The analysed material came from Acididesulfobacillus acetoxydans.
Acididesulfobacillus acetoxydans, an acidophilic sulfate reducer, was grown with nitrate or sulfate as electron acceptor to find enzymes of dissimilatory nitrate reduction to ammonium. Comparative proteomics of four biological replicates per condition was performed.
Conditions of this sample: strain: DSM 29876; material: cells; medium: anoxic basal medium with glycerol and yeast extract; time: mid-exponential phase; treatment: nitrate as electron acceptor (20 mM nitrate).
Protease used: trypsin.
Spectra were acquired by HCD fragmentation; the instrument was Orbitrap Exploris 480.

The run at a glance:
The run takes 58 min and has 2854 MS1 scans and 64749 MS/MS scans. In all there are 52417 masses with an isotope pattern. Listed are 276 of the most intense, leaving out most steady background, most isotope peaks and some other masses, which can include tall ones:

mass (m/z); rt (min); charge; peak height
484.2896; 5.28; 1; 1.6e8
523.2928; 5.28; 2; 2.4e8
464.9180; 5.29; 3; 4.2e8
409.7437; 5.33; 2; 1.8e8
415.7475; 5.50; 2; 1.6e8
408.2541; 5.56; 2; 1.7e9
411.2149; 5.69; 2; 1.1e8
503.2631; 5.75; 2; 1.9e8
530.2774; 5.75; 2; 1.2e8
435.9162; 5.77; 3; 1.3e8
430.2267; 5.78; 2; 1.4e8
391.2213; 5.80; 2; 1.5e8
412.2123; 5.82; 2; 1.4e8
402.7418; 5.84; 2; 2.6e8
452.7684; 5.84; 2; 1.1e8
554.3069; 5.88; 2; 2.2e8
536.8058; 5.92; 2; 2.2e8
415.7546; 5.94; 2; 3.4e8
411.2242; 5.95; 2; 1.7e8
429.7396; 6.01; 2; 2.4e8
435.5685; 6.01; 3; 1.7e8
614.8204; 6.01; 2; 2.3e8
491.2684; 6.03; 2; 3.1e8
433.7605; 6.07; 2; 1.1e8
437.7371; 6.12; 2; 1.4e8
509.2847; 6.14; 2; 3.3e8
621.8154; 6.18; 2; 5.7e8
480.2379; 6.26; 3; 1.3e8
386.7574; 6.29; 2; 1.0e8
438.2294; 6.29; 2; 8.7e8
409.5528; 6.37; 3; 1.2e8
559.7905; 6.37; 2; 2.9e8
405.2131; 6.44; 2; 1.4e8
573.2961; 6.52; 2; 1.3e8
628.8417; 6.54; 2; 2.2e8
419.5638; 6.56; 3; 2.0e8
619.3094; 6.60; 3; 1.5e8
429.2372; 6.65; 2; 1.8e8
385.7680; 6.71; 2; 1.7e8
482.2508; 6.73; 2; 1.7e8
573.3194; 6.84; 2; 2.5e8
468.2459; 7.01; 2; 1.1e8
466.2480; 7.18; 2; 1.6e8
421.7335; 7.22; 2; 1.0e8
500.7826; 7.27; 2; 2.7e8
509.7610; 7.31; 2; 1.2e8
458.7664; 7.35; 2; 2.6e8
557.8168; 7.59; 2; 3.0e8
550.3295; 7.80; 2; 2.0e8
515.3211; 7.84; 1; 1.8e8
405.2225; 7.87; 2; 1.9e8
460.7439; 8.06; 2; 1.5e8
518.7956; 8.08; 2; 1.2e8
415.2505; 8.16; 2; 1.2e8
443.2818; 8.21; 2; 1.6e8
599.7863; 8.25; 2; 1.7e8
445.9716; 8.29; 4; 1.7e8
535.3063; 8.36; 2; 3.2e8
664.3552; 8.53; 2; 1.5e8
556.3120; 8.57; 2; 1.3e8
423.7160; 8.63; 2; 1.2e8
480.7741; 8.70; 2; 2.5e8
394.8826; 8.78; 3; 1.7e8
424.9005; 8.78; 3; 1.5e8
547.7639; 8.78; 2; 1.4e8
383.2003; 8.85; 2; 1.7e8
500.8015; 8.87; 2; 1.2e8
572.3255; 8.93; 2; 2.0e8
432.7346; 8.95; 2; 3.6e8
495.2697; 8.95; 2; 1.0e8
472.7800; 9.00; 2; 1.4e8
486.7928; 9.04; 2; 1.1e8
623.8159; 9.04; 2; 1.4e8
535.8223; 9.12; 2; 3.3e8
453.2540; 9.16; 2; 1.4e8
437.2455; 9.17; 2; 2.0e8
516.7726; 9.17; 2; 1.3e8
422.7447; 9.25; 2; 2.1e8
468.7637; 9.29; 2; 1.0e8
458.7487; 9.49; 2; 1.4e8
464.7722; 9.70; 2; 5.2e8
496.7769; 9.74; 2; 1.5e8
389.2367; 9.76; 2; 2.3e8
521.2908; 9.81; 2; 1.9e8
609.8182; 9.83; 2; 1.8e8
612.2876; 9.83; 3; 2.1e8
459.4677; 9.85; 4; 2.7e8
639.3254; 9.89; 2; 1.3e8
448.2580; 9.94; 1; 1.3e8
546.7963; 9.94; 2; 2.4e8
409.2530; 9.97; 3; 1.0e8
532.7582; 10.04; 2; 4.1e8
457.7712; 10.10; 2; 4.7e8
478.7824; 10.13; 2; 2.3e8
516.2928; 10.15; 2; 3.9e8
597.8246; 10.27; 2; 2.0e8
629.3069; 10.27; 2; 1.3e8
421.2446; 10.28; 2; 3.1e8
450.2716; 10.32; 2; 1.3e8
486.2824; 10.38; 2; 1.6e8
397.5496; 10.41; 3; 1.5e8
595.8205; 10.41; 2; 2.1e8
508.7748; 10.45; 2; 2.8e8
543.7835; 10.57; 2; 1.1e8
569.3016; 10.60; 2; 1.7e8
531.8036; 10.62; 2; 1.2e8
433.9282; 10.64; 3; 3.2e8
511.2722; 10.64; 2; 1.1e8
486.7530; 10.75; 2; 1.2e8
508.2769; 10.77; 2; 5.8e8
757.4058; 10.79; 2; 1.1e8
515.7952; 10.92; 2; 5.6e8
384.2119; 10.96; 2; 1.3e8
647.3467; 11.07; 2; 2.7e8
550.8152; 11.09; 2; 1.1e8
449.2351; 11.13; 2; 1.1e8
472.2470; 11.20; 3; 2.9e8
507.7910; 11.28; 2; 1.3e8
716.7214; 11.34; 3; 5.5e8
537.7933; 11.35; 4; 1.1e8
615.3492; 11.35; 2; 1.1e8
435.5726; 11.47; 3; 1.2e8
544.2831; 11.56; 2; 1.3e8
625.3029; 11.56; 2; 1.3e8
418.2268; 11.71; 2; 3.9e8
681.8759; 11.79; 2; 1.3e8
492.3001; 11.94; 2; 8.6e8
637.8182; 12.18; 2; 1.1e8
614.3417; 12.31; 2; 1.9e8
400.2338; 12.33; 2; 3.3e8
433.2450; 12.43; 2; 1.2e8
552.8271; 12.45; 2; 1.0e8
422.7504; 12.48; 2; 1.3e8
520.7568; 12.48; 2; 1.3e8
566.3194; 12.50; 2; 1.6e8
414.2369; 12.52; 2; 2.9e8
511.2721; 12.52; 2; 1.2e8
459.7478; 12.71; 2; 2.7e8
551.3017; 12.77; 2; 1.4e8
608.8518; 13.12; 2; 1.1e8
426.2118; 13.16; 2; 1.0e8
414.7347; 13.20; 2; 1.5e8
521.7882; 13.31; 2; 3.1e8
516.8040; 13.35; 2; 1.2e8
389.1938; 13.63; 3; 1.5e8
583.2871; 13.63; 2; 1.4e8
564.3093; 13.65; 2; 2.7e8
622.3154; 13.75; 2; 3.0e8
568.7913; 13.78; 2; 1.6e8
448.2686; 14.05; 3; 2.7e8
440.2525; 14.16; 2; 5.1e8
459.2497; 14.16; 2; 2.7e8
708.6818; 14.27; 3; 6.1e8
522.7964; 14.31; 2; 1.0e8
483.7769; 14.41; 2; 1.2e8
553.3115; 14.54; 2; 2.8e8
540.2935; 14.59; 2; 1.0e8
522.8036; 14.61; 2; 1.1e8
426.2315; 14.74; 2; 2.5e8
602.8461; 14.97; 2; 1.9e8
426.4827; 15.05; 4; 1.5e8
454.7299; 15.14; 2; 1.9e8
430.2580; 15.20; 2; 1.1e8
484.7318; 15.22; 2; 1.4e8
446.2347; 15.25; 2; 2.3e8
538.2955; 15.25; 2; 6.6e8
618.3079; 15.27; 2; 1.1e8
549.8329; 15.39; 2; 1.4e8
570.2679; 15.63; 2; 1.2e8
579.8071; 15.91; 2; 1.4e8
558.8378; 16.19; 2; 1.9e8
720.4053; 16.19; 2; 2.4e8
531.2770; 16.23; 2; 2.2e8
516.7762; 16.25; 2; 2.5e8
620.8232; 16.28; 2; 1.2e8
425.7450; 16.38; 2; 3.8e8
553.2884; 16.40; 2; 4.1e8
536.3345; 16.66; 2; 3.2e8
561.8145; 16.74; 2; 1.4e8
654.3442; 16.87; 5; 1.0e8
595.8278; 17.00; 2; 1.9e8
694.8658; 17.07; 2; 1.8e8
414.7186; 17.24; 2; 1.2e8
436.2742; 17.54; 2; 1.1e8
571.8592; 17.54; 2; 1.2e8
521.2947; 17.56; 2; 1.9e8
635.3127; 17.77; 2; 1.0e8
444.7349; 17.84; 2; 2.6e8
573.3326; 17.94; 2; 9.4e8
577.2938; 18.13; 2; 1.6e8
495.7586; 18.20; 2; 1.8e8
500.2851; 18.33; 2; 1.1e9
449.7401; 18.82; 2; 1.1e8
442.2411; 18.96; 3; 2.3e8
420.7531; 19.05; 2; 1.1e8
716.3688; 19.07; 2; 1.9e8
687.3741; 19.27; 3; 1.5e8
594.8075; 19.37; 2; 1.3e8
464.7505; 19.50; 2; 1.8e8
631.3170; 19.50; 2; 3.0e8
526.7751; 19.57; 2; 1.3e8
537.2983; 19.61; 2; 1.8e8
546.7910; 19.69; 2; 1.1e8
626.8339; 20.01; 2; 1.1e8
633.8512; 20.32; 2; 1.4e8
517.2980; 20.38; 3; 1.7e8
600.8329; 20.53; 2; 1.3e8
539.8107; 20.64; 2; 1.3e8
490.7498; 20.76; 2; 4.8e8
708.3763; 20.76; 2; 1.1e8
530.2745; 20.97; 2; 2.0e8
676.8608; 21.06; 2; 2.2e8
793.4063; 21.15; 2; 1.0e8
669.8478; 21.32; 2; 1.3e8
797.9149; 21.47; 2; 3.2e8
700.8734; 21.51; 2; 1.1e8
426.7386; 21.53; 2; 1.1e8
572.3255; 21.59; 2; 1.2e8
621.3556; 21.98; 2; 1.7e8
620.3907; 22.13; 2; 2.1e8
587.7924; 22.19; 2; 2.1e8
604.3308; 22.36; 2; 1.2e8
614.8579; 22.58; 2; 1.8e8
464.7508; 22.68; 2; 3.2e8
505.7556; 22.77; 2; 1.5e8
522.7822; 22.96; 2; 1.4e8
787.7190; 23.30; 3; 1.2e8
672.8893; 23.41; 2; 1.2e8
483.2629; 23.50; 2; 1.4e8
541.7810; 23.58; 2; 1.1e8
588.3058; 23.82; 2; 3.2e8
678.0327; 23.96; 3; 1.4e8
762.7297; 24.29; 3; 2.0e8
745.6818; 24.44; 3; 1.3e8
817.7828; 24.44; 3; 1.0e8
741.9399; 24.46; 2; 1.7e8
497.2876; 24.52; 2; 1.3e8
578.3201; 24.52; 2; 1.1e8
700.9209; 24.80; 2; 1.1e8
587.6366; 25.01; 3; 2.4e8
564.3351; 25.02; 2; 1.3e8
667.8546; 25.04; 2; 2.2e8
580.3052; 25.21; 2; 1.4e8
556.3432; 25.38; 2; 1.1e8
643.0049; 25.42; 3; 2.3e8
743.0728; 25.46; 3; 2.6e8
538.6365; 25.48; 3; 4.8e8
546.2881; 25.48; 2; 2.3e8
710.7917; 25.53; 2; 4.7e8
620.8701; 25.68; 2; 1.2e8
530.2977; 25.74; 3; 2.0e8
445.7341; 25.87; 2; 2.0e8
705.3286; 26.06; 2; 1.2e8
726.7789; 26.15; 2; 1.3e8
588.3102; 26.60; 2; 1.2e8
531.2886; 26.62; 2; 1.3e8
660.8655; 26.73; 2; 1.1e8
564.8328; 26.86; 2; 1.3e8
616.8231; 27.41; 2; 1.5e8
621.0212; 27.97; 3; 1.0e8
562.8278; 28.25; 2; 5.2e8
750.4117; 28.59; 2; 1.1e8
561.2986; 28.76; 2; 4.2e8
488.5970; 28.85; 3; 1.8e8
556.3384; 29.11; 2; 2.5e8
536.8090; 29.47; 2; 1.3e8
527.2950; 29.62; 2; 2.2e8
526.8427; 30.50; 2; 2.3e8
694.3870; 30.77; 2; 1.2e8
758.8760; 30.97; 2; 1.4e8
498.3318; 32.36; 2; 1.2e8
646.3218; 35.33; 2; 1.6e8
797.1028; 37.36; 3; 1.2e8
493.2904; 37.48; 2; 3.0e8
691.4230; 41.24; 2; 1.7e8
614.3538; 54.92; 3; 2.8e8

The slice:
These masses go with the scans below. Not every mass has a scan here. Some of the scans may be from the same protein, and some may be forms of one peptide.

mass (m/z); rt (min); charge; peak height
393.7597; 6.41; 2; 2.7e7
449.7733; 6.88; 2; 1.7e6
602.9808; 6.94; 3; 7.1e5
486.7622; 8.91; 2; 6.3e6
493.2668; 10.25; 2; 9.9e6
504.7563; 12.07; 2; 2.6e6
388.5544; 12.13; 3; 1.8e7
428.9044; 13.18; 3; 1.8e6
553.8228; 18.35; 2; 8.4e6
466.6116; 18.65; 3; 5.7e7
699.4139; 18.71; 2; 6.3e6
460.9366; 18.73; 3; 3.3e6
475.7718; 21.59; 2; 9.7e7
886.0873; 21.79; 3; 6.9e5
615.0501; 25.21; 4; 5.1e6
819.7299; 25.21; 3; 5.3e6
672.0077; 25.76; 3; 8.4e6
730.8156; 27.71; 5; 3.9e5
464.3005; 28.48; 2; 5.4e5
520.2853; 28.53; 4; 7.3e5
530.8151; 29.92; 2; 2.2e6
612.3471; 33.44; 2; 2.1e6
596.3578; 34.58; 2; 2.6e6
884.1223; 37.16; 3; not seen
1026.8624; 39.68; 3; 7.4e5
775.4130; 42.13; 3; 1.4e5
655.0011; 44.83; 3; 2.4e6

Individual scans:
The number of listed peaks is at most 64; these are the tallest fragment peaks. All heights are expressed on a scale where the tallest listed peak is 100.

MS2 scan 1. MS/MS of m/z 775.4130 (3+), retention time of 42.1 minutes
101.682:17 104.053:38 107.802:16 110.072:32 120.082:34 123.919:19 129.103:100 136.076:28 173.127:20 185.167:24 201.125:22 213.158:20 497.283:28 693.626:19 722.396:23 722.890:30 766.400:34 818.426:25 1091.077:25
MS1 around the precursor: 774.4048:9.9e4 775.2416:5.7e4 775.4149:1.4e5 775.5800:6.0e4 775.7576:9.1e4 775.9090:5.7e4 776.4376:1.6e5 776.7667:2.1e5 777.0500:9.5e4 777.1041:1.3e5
Suggested sequence: not identified

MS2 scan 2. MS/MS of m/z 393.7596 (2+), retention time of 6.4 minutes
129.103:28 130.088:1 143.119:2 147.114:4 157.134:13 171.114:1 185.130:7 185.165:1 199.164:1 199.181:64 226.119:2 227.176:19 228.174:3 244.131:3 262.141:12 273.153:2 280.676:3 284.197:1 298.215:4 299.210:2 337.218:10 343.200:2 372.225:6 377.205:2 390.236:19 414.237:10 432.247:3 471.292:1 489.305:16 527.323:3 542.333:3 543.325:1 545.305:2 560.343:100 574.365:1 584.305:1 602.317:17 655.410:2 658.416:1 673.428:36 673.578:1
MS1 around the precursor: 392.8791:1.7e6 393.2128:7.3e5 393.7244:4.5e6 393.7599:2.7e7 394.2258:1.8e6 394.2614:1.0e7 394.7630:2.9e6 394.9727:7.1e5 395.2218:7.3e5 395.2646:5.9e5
Suggested sequence: LLAVKDK - high
From: Ferredoxin hydrogenase (DEACI_0833, A0A8S0WWC6)
Peak annotations: {"y1": 147.11, "y2": 262.14, "y3": 390.24, "y4": 489.31, "y5": 560.34, "y5^2": 280.68, "y6": 673.43, "y6^2": 337.22, "b2": 227.18, "b3": 298.22, "y1-18": 129.10, "y1-17": 130.09, "y2-18": 244.13, "y3-18": 372.23, "y4-18": 471.29, "y5-18": 542.33, "a2": 199.18, "internal AV-28": 143.12, "internal LA-28": 157.13, "internal AV": 171.11, "internal LA": 185.13, "internal VK": 228.17, "internal LAV": 284.20, "internal AVK": 299.21, "internal VKD": 343.20, "internal AVKD": 414.24}

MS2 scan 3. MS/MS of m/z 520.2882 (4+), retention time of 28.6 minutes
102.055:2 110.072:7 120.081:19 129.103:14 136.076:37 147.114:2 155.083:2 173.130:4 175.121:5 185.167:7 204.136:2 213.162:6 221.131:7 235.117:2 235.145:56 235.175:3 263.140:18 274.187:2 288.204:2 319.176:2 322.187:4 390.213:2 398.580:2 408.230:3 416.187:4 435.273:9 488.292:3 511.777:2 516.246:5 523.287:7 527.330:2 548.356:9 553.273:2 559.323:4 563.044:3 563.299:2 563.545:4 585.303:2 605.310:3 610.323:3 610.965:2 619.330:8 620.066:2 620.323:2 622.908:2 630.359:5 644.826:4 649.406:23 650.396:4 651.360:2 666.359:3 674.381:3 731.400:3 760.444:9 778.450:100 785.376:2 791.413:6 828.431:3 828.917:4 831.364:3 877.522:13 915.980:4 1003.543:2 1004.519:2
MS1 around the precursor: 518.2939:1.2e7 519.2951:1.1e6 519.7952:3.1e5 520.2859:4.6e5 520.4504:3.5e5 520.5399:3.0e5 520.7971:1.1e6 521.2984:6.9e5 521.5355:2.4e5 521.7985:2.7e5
Suggested sequence: LVLPGFVDPHTHVLYAGSR - very high
From: Imidazolonepropionase (hutI, A0A8S0X3M5)
Peak annotations: {"y1": 175.12, "y3": 319.18, "y4": 390.21, "y5": 553.27, "y6": 666.36, "y9": 1003.54, "y11^2": 619.33, "y15^2": 828.43, "b2": 213.16, "y11-18^2": 610.32, "y14-17^2": 791.41, "a2": 185.17, "internal PGFVD": 516.25, "imm H": 110.07, "imm F": 120.08, "imm Y": 136.08}
Probably co-isolated: YVETLIFR/2 at m/z 520.80, with b2 263.14, y3 435.27, y5 649.41, y6 778.45, y7 877.52

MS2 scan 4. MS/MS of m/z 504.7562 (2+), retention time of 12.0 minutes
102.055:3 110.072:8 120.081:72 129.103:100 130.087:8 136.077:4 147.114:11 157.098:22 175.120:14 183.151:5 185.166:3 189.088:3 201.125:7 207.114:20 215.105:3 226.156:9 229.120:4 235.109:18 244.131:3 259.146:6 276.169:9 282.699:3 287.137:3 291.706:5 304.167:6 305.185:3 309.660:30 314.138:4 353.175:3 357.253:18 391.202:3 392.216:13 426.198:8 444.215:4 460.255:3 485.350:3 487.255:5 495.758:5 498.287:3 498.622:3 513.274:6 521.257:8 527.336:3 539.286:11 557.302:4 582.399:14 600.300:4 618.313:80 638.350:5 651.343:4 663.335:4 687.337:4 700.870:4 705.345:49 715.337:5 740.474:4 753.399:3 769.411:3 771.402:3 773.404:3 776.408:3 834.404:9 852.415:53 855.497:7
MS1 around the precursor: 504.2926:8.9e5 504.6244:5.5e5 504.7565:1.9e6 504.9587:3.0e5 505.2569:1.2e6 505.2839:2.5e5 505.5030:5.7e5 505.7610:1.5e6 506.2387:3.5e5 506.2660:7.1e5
Suggested sequence: GVFSPESSAK - very high
From: Imidazolonepropionase (hutI, A0A8S0X3M5)
Peak annotations: {"y1": 147.11, "y3": 305.19, "y4": 392.22, "y5": 521.26, "y6": 618.31, "y6^2": 309.66, "y7": 705.35, "y7^2": 353.18, "y8": 852.42, "b2": 157.10, "b3": 304.17, "b4": 391.20, "y1-17": 130.09, "y2-17": 201.13, "y6-18": 600.30, "y7-18": 687.34, "y8-18": 834.40, "a2": 129.10, "a3": 276.17, "internal FS-28": 207.11, "internal FS": 235.11, "internal SPE": 314.14, "imm E": 102.06, "imm F": 120.08}
Probably co-isolated: EAKDLVDSAPKPIK/3 at m/z 504.29, with y3 357.25, b4 444.22, y4 485.35, y5 582.40, y7 740.47, y8 855.50

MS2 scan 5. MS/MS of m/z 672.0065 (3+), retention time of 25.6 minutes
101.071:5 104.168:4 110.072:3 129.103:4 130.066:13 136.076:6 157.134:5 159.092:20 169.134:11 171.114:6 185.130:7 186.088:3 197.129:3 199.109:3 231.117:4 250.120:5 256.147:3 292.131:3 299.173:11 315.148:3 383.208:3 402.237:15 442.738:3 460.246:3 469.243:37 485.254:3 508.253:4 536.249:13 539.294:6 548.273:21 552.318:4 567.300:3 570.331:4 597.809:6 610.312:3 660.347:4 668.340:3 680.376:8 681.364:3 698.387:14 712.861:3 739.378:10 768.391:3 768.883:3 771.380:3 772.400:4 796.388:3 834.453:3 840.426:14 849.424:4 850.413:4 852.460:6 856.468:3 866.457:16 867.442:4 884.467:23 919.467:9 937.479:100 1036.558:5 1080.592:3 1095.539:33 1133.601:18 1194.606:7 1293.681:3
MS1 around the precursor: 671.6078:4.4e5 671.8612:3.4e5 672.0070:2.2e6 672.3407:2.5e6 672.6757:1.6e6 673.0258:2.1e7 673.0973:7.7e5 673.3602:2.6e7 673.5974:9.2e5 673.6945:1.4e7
Suggested sequence: IANYQMVVPTTWNHSPR - very high
From: Ferredoxin hydrogenase (DEACI_0833, A0A8S0WWC6)
Peak annotations: {"y5": 610.31, "y6": 796.39, "y9": 1095.54, "y9^2": 548.27, "y10": 1194.61, "y10^2": 597.81, "y11": 1293.68, "y12^2": 712.86, "b2": 185.13, "b3": 299.17, "b8": 919.47, "y14-18^2": 849.42, "a2": 157.13, "imm Q": 101.07, "imm H": 110.07, "imm Y": 136.08, "imm W": 159.09}

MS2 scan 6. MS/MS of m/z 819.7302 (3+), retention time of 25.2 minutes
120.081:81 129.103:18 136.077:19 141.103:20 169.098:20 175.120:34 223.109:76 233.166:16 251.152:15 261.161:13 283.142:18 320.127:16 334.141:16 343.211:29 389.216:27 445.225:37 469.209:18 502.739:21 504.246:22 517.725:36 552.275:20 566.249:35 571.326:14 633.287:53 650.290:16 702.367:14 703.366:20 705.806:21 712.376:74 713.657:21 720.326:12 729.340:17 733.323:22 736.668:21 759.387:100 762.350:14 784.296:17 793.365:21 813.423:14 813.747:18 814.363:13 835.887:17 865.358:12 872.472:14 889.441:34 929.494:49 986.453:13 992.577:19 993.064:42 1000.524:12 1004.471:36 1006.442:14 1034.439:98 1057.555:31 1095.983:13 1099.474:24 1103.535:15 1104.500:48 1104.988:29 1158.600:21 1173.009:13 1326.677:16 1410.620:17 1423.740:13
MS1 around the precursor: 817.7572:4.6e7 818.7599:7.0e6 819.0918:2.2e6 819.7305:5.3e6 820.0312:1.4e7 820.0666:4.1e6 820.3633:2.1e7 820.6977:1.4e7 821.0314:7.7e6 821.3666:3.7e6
Suggested sequence: IHDTEHWDPPATGAGIGMIDAPR - very high
From: Ferredoxin hydrogenase (DEACI_0833, A0A8S0WWC6)
Peak annotations: {"y1": 175.12, "y3": 343.21, "y5": 571.33, "y6": 702.37, "y7": 759.39, "y8": 872.47, "y9": 929.49, "y10": 1000.52, "y11": 1057.56, "y12": 1158.60, "y14": 1326.68, "y15": 1423.74, "y15^2": 712.38, "b2": 251.15, "b6": 733.32, "b8": 1034.44, "b8^2": 517.73, "b9^2": 566.25, "b11^2": 650.29, "b13^2": 729.34, "b15^2": 793.37, "y15-18^2": 703.37, "b13-18^2": 720.33, "a8": 1006.44, "internal PA-28": 141.10, "internal PA": 169.10}

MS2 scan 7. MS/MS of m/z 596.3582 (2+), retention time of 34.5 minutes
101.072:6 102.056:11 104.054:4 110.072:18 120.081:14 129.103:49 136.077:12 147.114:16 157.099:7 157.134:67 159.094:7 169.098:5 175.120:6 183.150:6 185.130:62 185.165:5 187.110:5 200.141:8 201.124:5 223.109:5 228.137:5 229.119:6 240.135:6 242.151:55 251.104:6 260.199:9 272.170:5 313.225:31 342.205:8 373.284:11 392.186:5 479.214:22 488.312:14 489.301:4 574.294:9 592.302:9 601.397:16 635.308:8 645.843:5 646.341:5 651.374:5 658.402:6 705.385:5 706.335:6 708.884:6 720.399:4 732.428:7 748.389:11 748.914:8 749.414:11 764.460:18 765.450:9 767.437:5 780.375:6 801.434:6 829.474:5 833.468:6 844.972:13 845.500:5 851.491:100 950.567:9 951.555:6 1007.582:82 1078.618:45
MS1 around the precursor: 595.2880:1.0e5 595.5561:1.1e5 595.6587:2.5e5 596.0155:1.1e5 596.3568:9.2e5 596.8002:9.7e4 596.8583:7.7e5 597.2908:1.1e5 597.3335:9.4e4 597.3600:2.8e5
Suggested sequence: LAGVSYLDILK - very high
From: Imidazolonepropionase (hutI, A0A8S0X3M5)
Peak annotations: {"y1": 147.11, "y2": 260.20, "y3": 373.28, "y4": 488.31, "y5": 601.40, "y6": 764.46, "y7": 851.49, "y8": 950.57, "y9": 1007.58, "y10": 1078.62, "b2": 185.13, "b3": 242.15, "y1-18": 129.10, "a2": 157.13, "internal GV": 157.10, "internal VS-18": 169.10, "internal VS": 187.11, "internal LD-28": 201.12, "internal SY-28": 223.11, "internal AGV": 228.14, "internal LD": 229.12, "internal SY": 251.10, "internal LDI": 342.21, "internal YLD": 392.19, "internal SYLD": 479.21, "imm Y": 136.08}

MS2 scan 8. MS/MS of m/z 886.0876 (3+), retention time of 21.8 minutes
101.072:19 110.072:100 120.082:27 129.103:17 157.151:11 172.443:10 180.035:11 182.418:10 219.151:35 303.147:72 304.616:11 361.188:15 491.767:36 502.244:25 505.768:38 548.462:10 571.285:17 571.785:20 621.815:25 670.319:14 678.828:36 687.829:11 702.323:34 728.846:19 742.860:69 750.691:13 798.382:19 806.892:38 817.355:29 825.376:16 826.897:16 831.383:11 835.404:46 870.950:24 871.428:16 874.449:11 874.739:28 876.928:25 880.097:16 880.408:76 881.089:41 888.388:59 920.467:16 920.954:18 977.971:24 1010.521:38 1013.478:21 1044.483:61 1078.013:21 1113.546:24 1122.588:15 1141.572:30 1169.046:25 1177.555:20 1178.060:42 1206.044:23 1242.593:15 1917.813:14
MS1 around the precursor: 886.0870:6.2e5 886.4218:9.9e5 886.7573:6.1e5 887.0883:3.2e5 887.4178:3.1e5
Suggested sequence: FVNLDRQHMTNQQGVADAEAQHF - very high
From: Replicative DNA helicase (DEACI_0411, A0A8S0VVM0)
Peak annotations: {"y2": 303.15, "y4": 502.24, "y6": 702.32, "y7": 817.36, "y8": 888.39, "y10": 1044.48, "b3": 361.19, "b8": 1010.52, "b8^2": 505.77, "b9": 1141.57, "b9^2": 571.29, "b10": 1242.59, "b10^2": 621.82, "b11^2": 678.83, "b12^2": 742.86, "b13^2": 806.89, "b14^2": 835.40, "b16^2": 920.47, "b17^2": 977.97, "b18^2": 1013.48, "b19^2": 1078.01, "b20^2": 1113.55, "b21^2": 1177.56, "b11-17^2": 670.32, "b13-17^2": 798.38, "b14-17^2": 826.90, "b21-17^2": 1169.05, "a2": 219.15, "precursor-18^3": 880.10, "precursor-17^3": 880.41, "imm Q": 101.07, "imm H": 110.07, "imm F": 120.08, "b9^2 13C": 571.79, "b21^2 13C": 1178.06}

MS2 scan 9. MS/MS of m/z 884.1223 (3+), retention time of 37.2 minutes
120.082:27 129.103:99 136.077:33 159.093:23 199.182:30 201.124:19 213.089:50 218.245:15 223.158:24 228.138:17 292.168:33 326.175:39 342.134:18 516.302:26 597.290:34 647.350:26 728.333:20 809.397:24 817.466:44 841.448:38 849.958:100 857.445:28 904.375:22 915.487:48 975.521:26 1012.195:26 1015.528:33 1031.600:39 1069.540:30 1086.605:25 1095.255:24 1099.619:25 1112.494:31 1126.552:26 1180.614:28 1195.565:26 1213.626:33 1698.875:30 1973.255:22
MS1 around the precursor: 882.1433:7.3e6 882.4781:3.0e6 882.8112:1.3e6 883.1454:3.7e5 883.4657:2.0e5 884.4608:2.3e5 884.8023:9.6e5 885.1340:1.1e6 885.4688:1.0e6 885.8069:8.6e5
Suggested sequence: YKPDEFSVNDPDLVTLAVSHYIK - low
From: Ferredoxin hydrogenase (DEACI_0833, A0A8S0WWC6), if the peptide is right
Peak annotations: {"y5": 647.35, "y7": 817.47, "y9": 1031.60, "y9^2": 516.30, "b2": 292.17, "y1-18": 129.10, "imm F": 120.08, "imm Y": 136.08}

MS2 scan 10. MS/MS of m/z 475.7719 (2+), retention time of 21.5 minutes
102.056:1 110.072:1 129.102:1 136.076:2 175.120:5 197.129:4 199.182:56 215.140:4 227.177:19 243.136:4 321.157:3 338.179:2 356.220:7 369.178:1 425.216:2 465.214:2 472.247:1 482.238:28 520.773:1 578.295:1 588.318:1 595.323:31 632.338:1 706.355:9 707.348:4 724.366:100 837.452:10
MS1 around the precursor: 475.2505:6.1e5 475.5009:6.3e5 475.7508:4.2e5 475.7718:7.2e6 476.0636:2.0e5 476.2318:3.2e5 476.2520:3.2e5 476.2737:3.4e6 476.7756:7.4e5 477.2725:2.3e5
Suggested sequence: LIEIGSYR - very high
From: Small ribosomal subunit protein uS13 (rpsM, A0A8S0Y203)
Peak annotations: {"y1": 175.12, "y3": 425.22, "y4": 482.24, "y5": 595.32, "y6": 724.37, "y7": 837.45, "b2": 227.18, "b3": 356.22, "y2-17": 321.16, "y4-17": 465.21, "y5-17": 578.30, "y6-18": 706.36, "a2": 199.18, "internal IE-28": 215.14, "internal IE": 243.14, "imm E": 102.06, "imm Y": 136.08}

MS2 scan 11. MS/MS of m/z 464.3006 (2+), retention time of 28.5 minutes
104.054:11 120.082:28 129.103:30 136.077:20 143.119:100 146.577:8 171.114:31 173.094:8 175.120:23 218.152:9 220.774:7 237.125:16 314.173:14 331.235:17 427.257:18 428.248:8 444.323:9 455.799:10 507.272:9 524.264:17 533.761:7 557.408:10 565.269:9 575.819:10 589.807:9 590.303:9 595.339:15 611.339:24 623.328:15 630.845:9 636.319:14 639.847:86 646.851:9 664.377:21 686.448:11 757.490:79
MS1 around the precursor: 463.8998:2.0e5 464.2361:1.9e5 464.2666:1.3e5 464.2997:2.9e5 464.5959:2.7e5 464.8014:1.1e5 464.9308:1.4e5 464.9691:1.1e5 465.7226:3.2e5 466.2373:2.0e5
Suggested sequence: GIAEIILAK - very high
From: Replicative DNA helicase (DEACI_0411, A0A8S0VVM0)
Peak annotations: {"y2": 218.15, "y3": 331.24, "y4": 444.32, "y5": 557.41, "y6": 686.45, "y7": 757.49, "b2": 171.11, "y1-18": 129.10, "a2": 143.12, "internal IAE": 314.17, "internal IAEI": 427.26}

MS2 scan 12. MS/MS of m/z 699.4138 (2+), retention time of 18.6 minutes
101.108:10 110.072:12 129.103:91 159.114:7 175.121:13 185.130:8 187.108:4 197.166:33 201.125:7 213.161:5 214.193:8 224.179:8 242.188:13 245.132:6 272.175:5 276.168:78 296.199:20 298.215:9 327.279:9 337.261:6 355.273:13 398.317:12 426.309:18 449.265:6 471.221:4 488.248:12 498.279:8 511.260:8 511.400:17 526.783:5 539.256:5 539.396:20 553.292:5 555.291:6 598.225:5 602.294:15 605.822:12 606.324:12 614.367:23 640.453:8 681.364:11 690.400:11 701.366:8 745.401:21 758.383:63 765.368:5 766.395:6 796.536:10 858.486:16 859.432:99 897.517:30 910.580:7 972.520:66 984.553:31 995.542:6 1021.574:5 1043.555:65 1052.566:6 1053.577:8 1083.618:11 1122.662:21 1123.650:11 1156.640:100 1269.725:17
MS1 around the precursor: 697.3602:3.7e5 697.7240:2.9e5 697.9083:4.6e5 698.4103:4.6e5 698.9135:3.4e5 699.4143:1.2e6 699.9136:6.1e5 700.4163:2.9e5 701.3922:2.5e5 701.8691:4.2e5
Suggested sequence: KILALTGVNPDTR - very high
From: Small ribosomal subunit protein uS13 (rpsM, A0A8S0Y203)
Peak annotations: {"y1": 175.12, "y2": 276.17, "y4": 488.25, "y5": 602.29, "y6": 701.37, "y7": 758.38, "y8": 859.43, "y9": 972.52, "y10": 1043.56, "y11": 1156.64, "y12": 1269.73, "b2": 242.19, "b3": 355.27, "b4": 426.31, "b5": 539.40, "b8": 796.54, "b9": 910.58, "b11": 1122.66, "y4-17": 471.22, "b2-18": 224.18, "b3-18": 337.26, "a1": 101.11, "a2": 214.19, "a3": 327.28, "a4": 398.32, "a5": 511.40, "internal LA": 185.13, "internal ILA": 298.22}

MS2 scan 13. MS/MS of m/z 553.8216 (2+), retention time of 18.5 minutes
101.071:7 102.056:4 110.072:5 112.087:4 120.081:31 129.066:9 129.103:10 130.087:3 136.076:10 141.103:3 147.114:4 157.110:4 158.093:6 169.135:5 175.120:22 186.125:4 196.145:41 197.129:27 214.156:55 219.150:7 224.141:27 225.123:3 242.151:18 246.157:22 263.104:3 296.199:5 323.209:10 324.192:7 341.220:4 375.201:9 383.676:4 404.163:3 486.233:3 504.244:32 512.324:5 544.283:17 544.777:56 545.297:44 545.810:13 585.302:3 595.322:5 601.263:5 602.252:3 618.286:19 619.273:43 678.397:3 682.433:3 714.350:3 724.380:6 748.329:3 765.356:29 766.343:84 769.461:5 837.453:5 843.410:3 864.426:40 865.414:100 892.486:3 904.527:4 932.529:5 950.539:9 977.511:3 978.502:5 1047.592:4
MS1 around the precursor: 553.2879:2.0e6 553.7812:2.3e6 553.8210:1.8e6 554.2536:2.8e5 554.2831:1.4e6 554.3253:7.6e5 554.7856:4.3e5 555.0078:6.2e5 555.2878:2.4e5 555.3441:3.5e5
Compared with scan 10, this peptide measures about 156.10 Da heavier. Recurring here: scan 10's y1, y5 and y7. Moved by the same mass: scan 10's b3 to 512.32 (b4 here).
Suggested sequence: RLIEIGSYR - high
From: Small ribosomal subunit protein uS13 (rpsM, A0A8S0Y203)
Peak annotations: {"y1": 175.12, "y5": 595.32, "y7": 837.45, "y8": 950.54, "b4": 512.32, "b6": 682.43, "b7": 769.46, "b8": 932.53, "y1-18": 157.11, "y1-17": 158.09, "a8": 904.53, "imm E": 102.06, "imm R-17": 112.09, "imm Y": 136.08}
Probably co-isolated: QIVFNEEAR/2 at m/z 553.28, with b2 242.15, y2 246.16, b3 341.22, y3 375.20, y4 504.24, y5 618.29, y6 765.36, y7 864.43, y8 977.51

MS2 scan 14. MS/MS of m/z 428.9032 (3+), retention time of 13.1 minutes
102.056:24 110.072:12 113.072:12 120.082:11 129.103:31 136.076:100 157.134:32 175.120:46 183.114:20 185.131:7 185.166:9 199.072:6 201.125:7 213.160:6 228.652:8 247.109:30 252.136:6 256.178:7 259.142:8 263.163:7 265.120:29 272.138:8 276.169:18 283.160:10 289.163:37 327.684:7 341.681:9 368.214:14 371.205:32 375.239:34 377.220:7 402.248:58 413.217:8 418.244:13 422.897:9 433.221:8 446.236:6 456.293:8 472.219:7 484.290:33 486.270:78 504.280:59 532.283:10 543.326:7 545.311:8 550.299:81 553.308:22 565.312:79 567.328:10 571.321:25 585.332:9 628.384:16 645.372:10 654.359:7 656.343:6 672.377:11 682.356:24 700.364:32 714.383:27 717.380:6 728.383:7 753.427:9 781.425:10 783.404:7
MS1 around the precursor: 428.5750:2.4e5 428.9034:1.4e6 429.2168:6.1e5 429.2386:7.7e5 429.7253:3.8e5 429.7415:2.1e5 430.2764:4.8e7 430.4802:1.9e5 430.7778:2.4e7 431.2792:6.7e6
Suggested sequence: unknown

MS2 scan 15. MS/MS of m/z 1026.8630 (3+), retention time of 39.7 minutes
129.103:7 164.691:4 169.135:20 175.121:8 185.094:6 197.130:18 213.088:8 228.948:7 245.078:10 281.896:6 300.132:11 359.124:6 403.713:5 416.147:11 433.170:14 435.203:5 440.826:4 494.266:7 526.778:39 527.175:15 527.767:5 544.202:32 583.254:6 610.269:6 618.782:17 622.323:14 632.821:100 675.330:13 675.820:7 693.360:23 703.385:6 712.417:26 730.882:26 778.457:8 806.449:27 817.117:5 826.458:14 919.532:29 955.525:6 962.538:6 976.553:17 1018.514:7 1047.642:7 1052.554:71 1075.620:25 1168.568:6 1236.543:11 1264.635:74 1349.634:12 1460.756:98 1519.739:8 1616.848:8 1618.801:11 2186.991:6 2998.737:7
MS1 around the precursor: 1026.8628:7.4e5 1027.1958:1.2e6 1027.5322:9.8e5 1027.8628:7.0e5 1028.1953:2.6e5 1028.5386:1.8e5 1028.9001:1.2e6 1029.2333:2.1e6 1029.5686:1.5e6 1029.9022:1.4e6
Suggested sequence: DENGQPGPLEQALIGVPVPDPENPNNIVR - very high
From: Ferredoxin hydrogenase (DEACI_0833, A0A8S0WWC6)
Peak annotations: {"y1": 175.12, "y6": 712.42, "y7": 826.46, "y9": 1052.55, "y9^2": 526.78, "y11": 1264.64, "y11^2": 632.82, "y13": 1460.76, "y13^2": 730.88, "y15": 1616.85, "b2": 245.08, "b3": 359.12, "b4": 416.15, "b5": 544.20, "b12": 1236.54, "b13": 1349.63, "b15": 1519.74, "b16": 1618.80, "b5-17": 527.18, "internal VP-28": 169.14, "internal PD-28": 185.09, "internal VP": 197.13, "internal PD": 213.09, "internal NGQ": 300.13, "internal PGPLE": 494.27, "internal PGPLEQ": 622.32}

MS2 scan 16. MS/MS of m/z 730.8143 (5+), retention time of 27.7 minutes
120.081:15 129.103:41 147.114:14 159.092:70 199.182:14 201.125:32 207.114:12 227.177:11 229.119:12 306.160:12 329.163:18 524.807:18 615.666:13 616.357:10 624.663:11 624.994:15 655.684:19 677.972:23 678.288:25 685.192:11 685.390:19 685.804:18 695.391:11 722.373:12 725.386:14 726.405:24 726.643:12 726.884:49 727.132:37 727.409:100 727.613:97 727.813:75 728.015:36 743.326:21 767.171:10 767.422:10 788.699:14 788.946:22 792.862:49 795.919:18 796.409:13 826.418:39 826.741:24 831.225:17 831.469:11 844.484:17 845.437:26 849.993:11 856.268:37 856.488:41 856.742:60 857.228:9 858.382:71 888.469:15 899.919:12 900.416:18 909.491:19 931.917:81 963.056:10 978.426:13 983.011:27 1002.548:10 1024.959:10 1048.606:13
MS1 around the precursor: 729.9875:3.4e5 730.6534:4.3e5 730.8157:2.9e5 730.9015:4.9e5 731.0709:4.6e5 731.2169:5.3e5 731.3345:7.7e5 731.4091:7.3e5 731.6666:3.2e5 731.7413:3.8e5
Suggested sequence: no confident match

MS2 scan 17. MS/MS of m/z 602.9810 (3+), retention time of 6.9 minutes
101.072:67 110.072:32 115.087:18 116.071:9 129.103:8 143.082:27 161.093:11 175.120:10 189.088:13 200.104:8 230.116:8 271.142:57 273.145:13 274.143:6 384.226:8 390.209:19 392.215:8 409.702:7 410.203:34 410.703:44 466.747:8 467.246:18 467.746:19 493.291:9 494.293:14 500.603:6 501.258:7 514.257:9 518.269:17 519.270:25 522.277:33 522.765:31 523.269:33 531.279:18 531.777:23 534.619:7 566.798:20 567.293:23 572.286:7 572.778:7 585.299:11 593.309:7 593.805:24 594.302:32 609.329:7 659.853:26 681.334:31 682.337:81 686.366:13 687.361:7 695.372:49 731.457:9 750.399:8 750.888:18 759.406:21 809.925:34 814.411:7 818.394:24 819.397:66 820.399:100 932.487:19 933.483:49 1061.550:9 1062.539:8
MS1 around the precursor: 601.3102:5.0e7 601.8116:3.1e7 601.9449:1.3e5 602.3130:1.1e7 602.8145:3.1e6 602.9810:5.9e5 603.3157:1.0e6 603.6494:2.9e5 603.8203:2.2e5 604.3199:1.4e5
Suggested sequence: STTQATDEEIKAQTRK - high
From: Imidazolonepropionase (hutI, A0A8S0X3M5)
Peak annotations: {"y6": 731.46, "y10^2": 609.33, "y11^2": 659.85, "y12^2": 695.37, "y13^2": 759.41, "y14^2": 809.93, "b2": 189.09, "y1-18": 129.10, "y12-18^2": 686.37, "y13-18^2": 750.40, "y13-17^2": 750.89, "a2": 161.09, "imm Q": 101.07}

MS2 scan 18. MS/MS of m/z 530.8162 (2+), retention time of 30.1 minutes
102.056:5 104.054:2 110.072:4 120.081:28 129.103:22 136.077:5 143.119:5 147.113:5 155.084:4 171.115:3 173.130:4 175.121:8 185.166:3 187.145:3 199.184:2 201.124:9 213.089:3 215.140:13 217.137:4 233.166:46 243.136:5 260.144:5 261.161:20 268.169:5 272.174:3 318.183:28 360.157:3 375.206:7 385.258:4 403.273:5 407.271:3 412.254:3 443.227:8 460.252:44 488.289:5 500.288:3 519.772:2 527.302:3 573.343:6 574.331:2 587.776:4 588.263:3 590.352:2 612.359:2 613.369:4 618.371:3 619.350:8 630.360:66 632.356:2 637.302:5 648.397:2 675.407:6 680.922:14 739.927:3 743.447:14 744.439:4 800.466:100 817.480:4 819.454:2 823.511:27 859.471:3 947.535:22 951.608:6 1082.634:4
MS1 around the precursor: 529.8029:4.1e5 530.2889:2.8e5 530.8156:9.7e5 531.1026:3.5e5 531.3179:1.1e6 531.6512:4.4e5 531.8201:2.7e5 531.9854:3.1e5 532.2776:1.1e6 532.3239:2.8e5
Suggested sequence: IFGIGIPTSR - very high
From: Small ribosomal subunit protein uS13 (rpsM, A0A8S0Y203)
Peak annotations: {"y1": 175.12, "y4": 460.25, "y5": 573.34, "y6": 630.36, "y7": 743.45, "y8": 800.47, "y9": 947.54, "b2": 261.16, "b3": 318.18, "b5": 488.29, "y4-17": 443.23, "a2": 233.17, "internal GI-28": 143.12, "internal GI": 171.12, "internal GIP": 268.17, "internal FGIG": 375.21, "imm F": 120.08}

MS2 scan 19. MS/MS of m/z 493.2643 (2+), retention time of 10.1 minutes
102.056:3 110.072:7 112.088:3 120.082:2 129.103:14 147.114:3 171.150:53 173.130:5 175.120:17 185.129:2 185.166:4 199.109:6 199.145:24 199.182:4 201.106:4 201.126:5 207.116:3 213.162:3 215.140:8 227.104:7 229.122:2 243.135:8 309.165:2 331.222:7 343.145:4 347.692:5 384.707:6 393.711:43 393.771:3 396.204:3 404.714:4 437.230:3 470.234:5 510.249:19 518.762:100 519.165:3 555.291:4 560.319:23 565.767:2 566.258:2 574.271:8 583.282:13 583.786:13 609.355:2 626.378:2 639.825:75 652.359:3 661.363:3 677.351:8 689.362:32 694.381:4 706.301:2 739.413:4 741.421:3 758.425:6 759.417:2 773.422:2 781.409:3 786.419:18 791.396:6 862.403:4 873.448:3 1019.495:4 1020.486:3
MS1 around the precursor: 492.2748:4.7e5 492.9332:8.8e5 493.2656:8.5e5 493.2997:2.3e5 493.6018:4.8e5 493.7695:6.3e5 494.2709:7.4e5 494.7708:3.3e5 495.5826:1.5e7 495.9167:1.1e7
Suggested sequence: unknown

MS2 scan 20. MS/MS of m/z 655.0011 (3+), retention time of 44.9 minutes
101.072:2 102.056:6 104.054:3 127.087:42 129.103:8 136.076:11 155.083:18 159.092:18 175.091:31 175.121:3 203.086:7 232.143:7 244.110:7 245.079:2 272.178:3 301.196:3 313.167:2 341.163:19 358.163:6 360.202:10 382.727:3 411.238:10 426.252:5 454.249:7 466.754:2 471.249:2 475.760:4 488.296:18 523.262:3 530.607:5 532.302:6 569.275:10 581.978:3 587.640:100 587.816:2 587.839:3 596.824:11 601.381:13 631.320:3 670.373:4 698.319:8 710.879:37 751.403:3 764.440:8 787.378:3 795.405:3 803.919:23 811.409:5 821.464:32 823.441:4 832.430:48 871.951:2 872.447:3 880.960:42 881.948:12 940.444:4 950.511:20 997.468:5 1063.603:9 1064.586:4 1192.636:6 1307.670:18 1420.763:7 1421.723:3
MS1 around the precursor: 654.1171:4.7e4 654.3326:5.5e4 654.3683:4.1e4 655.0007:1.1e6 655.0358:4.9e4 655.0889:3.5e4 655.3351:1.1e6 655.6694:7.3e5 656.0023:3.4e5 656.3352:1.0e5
Suggested sequence: AMPGWLDELEGYIKQGR - very high
From: Ferredoxin hydrogenase (DEACI_0833, A0A8S0WWC6)
Peak annotations: {"y1": 175.12, "y2": 232.14, "y3": 360.20, "y4": 488.30, "y5": 601.38, "y5^2": 301.20, "y6": 764.44, "y6^2": 382.73, "y7": 821.46, "y7^2": 411.24, "y8": 950.51, "y8^2": 475.76, "y9": 1063.60, "y9^2": 532.30, "y10": 1192.64, "y10^2": 596.82, "y11": 1307.67, "y12": 1420.76, "y12^2": 710.88, "y13^2": 803.92, "y14^2": 832.43, "y15^2": 880.96, "y15^3": 587.64, "y16^3": 631.32, "b2": 203.09, "y8-18^2": 466.75, "y10-18^2": 587.82, "y13-17^2": 795.41, "y15-18^2": 871.95, "y15-17^2": 872.45, "a2": 175.09, "internal PG-28": 127.09, "internal PG": 155.08, "internal GW": 244.11, "internal DE": 245.08, "internal PGW": 341.16, "internal LDE": 358.16, "internal PGWL": 454.25, "internal LDEL": 471.25, "internal PGWLD": 569.28, "internal PGWLDE": 698.32, "imm Q": 101.07, "imm E": 102.06, "imm M": 104.05, "imm Y": 136.08, "imm W": 159.09}

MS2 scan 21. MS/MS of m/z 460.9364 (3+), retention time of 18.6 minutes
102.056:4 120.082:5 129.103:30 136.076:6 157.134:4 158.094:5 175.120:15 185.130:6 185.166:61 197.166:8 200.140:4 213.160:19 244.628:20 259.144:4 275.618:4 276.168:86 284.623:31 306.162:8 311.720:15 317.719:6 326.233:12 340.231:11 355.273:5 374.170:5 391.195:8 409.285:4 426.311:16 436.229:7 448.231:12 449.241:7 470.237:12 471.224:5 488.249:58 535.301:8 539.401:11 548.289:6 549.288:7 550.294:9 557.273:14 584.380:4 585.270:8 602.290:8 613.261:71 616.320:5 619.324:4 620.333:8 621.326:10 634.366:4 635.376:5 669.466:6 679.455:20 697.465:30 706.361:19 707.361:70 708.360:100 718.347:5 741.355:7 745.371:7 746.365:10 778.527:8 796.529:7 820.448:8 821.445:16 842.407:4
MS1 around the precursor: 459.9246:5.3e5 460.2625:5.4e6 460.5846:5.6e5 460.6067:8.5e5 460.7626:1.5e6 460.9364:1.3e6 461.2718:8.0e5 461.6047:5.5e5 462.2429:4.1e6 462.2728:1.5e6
Against scan 12, the neutral mass is about 17.03 Da lighter. The peaks in common include that scan's b3, b4, b8, y1, y2 and y4. Moved by the same mass: scan 12's y5 to 585.27, y7 to 741.36, y8 to 842.41.
Suggested sequence: KILALTGVN(-17.03)PDTR - moderate
From: Small ribosomal subunit protein uS13 (rpsM, A0A8S0Y203), if the peptide is right
Peak annotations: {"y1": 175.12, "y2": 276.17, "y3": 391.20, "y4": 488.25, "y4^2": 244.63, "y5": 585.27, "y7": 741.36, "y8": 842.41, "b3": 355.27, "b4": 426.31, "b7": 697.47, "b8": 796.53, "y1-17": 158.09, "y2-17": 259.14, "y3-17": 374.17, "y4-18": 470.24, "y4-17": 471.22, "y5-17^2": 284.62, "b4-17": 409.29, "b6-18^2": 311.72, "b7-18": 679.46, "b7-18^2": 340.23, "b8-18": 778.53, "a7": 669.47}

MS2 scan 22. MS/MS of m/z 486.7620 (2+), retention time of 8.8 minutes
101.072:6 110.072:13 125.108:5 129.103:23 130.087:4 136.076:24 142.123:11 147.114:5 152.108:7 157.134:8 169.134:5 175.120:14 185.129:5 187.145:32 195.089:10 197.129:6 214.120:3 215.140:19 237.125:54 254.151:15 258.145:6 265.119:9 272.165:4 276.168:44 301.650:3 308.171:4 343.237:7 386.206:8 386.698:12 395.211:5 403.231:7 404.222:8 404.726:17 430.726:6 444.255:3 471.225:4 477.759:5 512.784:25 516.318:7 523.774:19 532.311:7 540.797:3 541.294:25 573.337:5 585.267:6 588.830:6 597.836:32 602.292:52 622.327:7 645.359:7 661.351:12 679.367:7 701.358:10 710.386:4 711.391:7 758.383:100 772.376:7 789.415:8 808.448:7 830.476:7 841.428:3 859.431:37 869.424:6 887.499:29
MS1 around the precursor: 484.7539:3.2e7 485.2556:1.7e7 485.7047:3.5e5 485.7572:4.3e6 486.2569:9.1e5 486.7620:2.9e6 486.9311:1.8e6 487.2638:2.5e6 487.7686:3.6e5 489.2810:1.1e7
Relative to scan 12, this peptide measures about 425.30 Da lighter. The peaks in common include that scan's y1, y2, y5, y6, y7 and y8.
Suggested sequence: LTGVNPDTR - very high
From: Small ribosomal subunit protein uS13 (rpsM, A0A8S0Y203)
Peak annotations: {"y1": 175.12, "y2": 276.17, "y5": 602.29, "y5^2": 301.65, "y6": 701.36, "y7": 758.38, "y8": 859.43, "b2": 215.14, "b3": 272.17, "y4-17": 471.23, "y5-17": 585.27, "y8-18": 841.43, "b2-18": 197.13, "b3-18": 254.15, "a2": 187.15, "precursor-18^2": 477.76, "internal VN": 214.12, "internal TGV": 258.15}

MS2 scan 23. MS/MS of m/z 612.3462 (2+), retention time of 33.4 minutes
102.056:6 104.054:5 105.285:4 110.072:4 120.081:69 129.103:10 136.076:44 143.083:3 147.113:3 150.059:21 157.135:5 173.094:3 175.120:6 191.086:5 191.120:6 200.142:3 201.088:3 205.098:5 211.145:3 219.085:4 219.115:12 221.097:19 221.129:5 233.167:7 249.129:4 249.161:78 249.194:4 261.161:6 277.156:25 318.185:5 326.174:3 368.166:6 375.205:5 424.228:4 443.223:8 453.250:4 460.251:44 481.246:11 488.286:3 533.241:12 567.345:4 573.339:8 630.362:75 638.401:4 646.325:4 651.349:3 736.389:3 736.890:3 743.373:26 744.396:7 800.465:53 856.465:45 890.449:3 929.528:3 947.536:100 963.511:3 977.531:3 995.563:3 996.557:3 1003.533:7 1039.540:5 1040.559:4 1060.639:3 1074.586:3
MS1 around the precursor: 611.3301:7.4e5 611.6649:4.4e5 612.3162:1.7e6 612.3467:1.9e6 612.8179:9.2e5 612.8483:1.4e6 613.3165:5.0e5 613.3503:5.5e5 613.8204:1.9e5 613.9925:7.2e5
Against scan 18, this peptide measures about 163.06 Da heavier. Shared peaks include scan 18's y1, y4, y5, y6, y8 and y9. Shifted by that mass: that scan's b2 to 424.23 (b3 here), b3 to 481.25 (b4 here), b5 to 651.35 (b6 here).
Suggested sequence: YIFGIGIPTSR - very high
From: Small ribosomal subunit protein uS13 (rpsM, A0A8S0Y203)
Peak annotations: {"y1": 175.12, "y4": 460.25, "y5": 573.34, "y6": 630.36, "y8": 800.47, "y9": 947.54, "b2": 277.16, "b3": 424.23, "b4": 481.25, "b6": 651.35, "y4-17": 443.22, "y9-18": 929.53, "a2": 249.16, "a4": 453.25, "internal FG": 205.10, "internal IP": 211.15, "internal IF-28": 233.17, "internal IF": 261.16, "internal IFG": 318.19, "internal FGIG": 375.21, "imm F": 120.08, "imm Y": 136.08}

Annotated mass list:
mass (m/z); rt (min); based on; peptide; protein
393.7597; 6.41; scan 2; LLAVKDK; Ferredoxin hydrogenase (A0A8S0WWC6)
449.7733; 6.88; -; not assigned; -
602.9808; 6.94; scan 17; STTQATDEEIKAQTRK; hutI
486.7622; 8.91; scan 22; LTGVNPDTR; rpsM
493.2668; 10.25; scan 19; not assigned; -
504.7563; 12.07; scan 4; GVFSPESSAK; hutI
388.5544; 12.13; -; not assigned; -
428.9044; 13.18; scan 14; not assigned; -
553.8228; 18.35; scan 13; RLIEIGSYR; rpsM
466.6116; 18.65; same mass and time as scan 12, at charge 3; KILALTGVNPDTR; rpsM
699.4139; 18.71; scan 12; KILALTGVNPDTR; rpsM
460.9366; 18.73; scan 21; KILALTGVN(-17.03)PDTR (uncertain); rpsM, if the peptide is right
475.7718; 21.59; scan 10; LIEIGSYR; rpsM
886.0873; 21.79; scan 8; FVNLDRQHMTNQQGVADAEAQHF; Replicative DNA helicase (A0A8S0VVM0)
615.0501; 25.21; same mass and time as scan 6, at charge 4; IHDTEHWDPPATGAGIGMIDAPR; Ferredoxin hydrogenase (A0A8S0WWC6)
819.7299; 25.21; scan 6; IHDTEHWDPPATGAGIGMIDAPR; Ferredoxin hydrogenase (A0A8S0WWC6)
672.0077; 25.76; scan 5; IANYQMVVPTTWNHSPR; Ferredoxin hydrogenase (A0A8S0WWC6)
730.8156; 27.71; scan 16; not assigned; -
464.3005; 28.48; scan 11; GIAEIILAK; Replicative DNA helicase (A0A8S0VVM0)
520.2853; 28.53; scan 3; LVLPGFVDPHTHVLYAGSR; hutI
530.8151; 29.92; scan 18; IFGIGIPTSR; rpsM
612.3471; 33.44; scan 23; YIFGIGIPTSR; rpsM
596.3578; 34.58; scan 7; LAGVSYLDILK; hutI
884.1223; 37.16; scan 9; YKPDEFSVNDPDLVTLAVSHYIK (uncertain); Ferredoxin hydrogenase (A0A8S0WWC6), if the peptide is right
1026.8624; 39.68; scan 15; DENGQPGPLEQALIGVPVPDPENPNNIVR; Ferredoxin hydrogenase (A0A8S0WWC6)
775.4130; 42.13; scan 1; not assigned; -
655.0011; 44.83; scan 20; AMPGWLDELEGYIKQGR; Ferredoxin hydrogenase (A0A8S0WWC6)

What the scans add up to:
- Scans 2, 5, 6, 15 and 20: 5 peptides of Ferredoxin hydrogenase (DEACI_0833, A0A8S0WWC6). These scans cover residues 132-138, 390-406, 409-431 and 445-490 of its 519 residues. Scan 9 may belong here too.
- Scans 3, 4, 7 and 17: 4 peptides of Imidazolonepropionase (hutI, A0A8S0X3M5). These scans cover residues 75-93, 101-111, 122-137 and 228-237 of its 415 residues.
- Scans 8 and 11: 2 peptides of Replicative DNA helicase (DEACI_0411, A0A8S0VVM0). These scans cover residues 406-414 and 434-456 of its 456 residues.
- Scans 10, 12, 13, 18, 22 and 23: 6 peptides of Small ribosomal subunit protein uS13 (rpsM, A0A8S0Y203). These scans cover residues 13-36 and 72-80 of its 115 residues. Scan 21 may belong here too.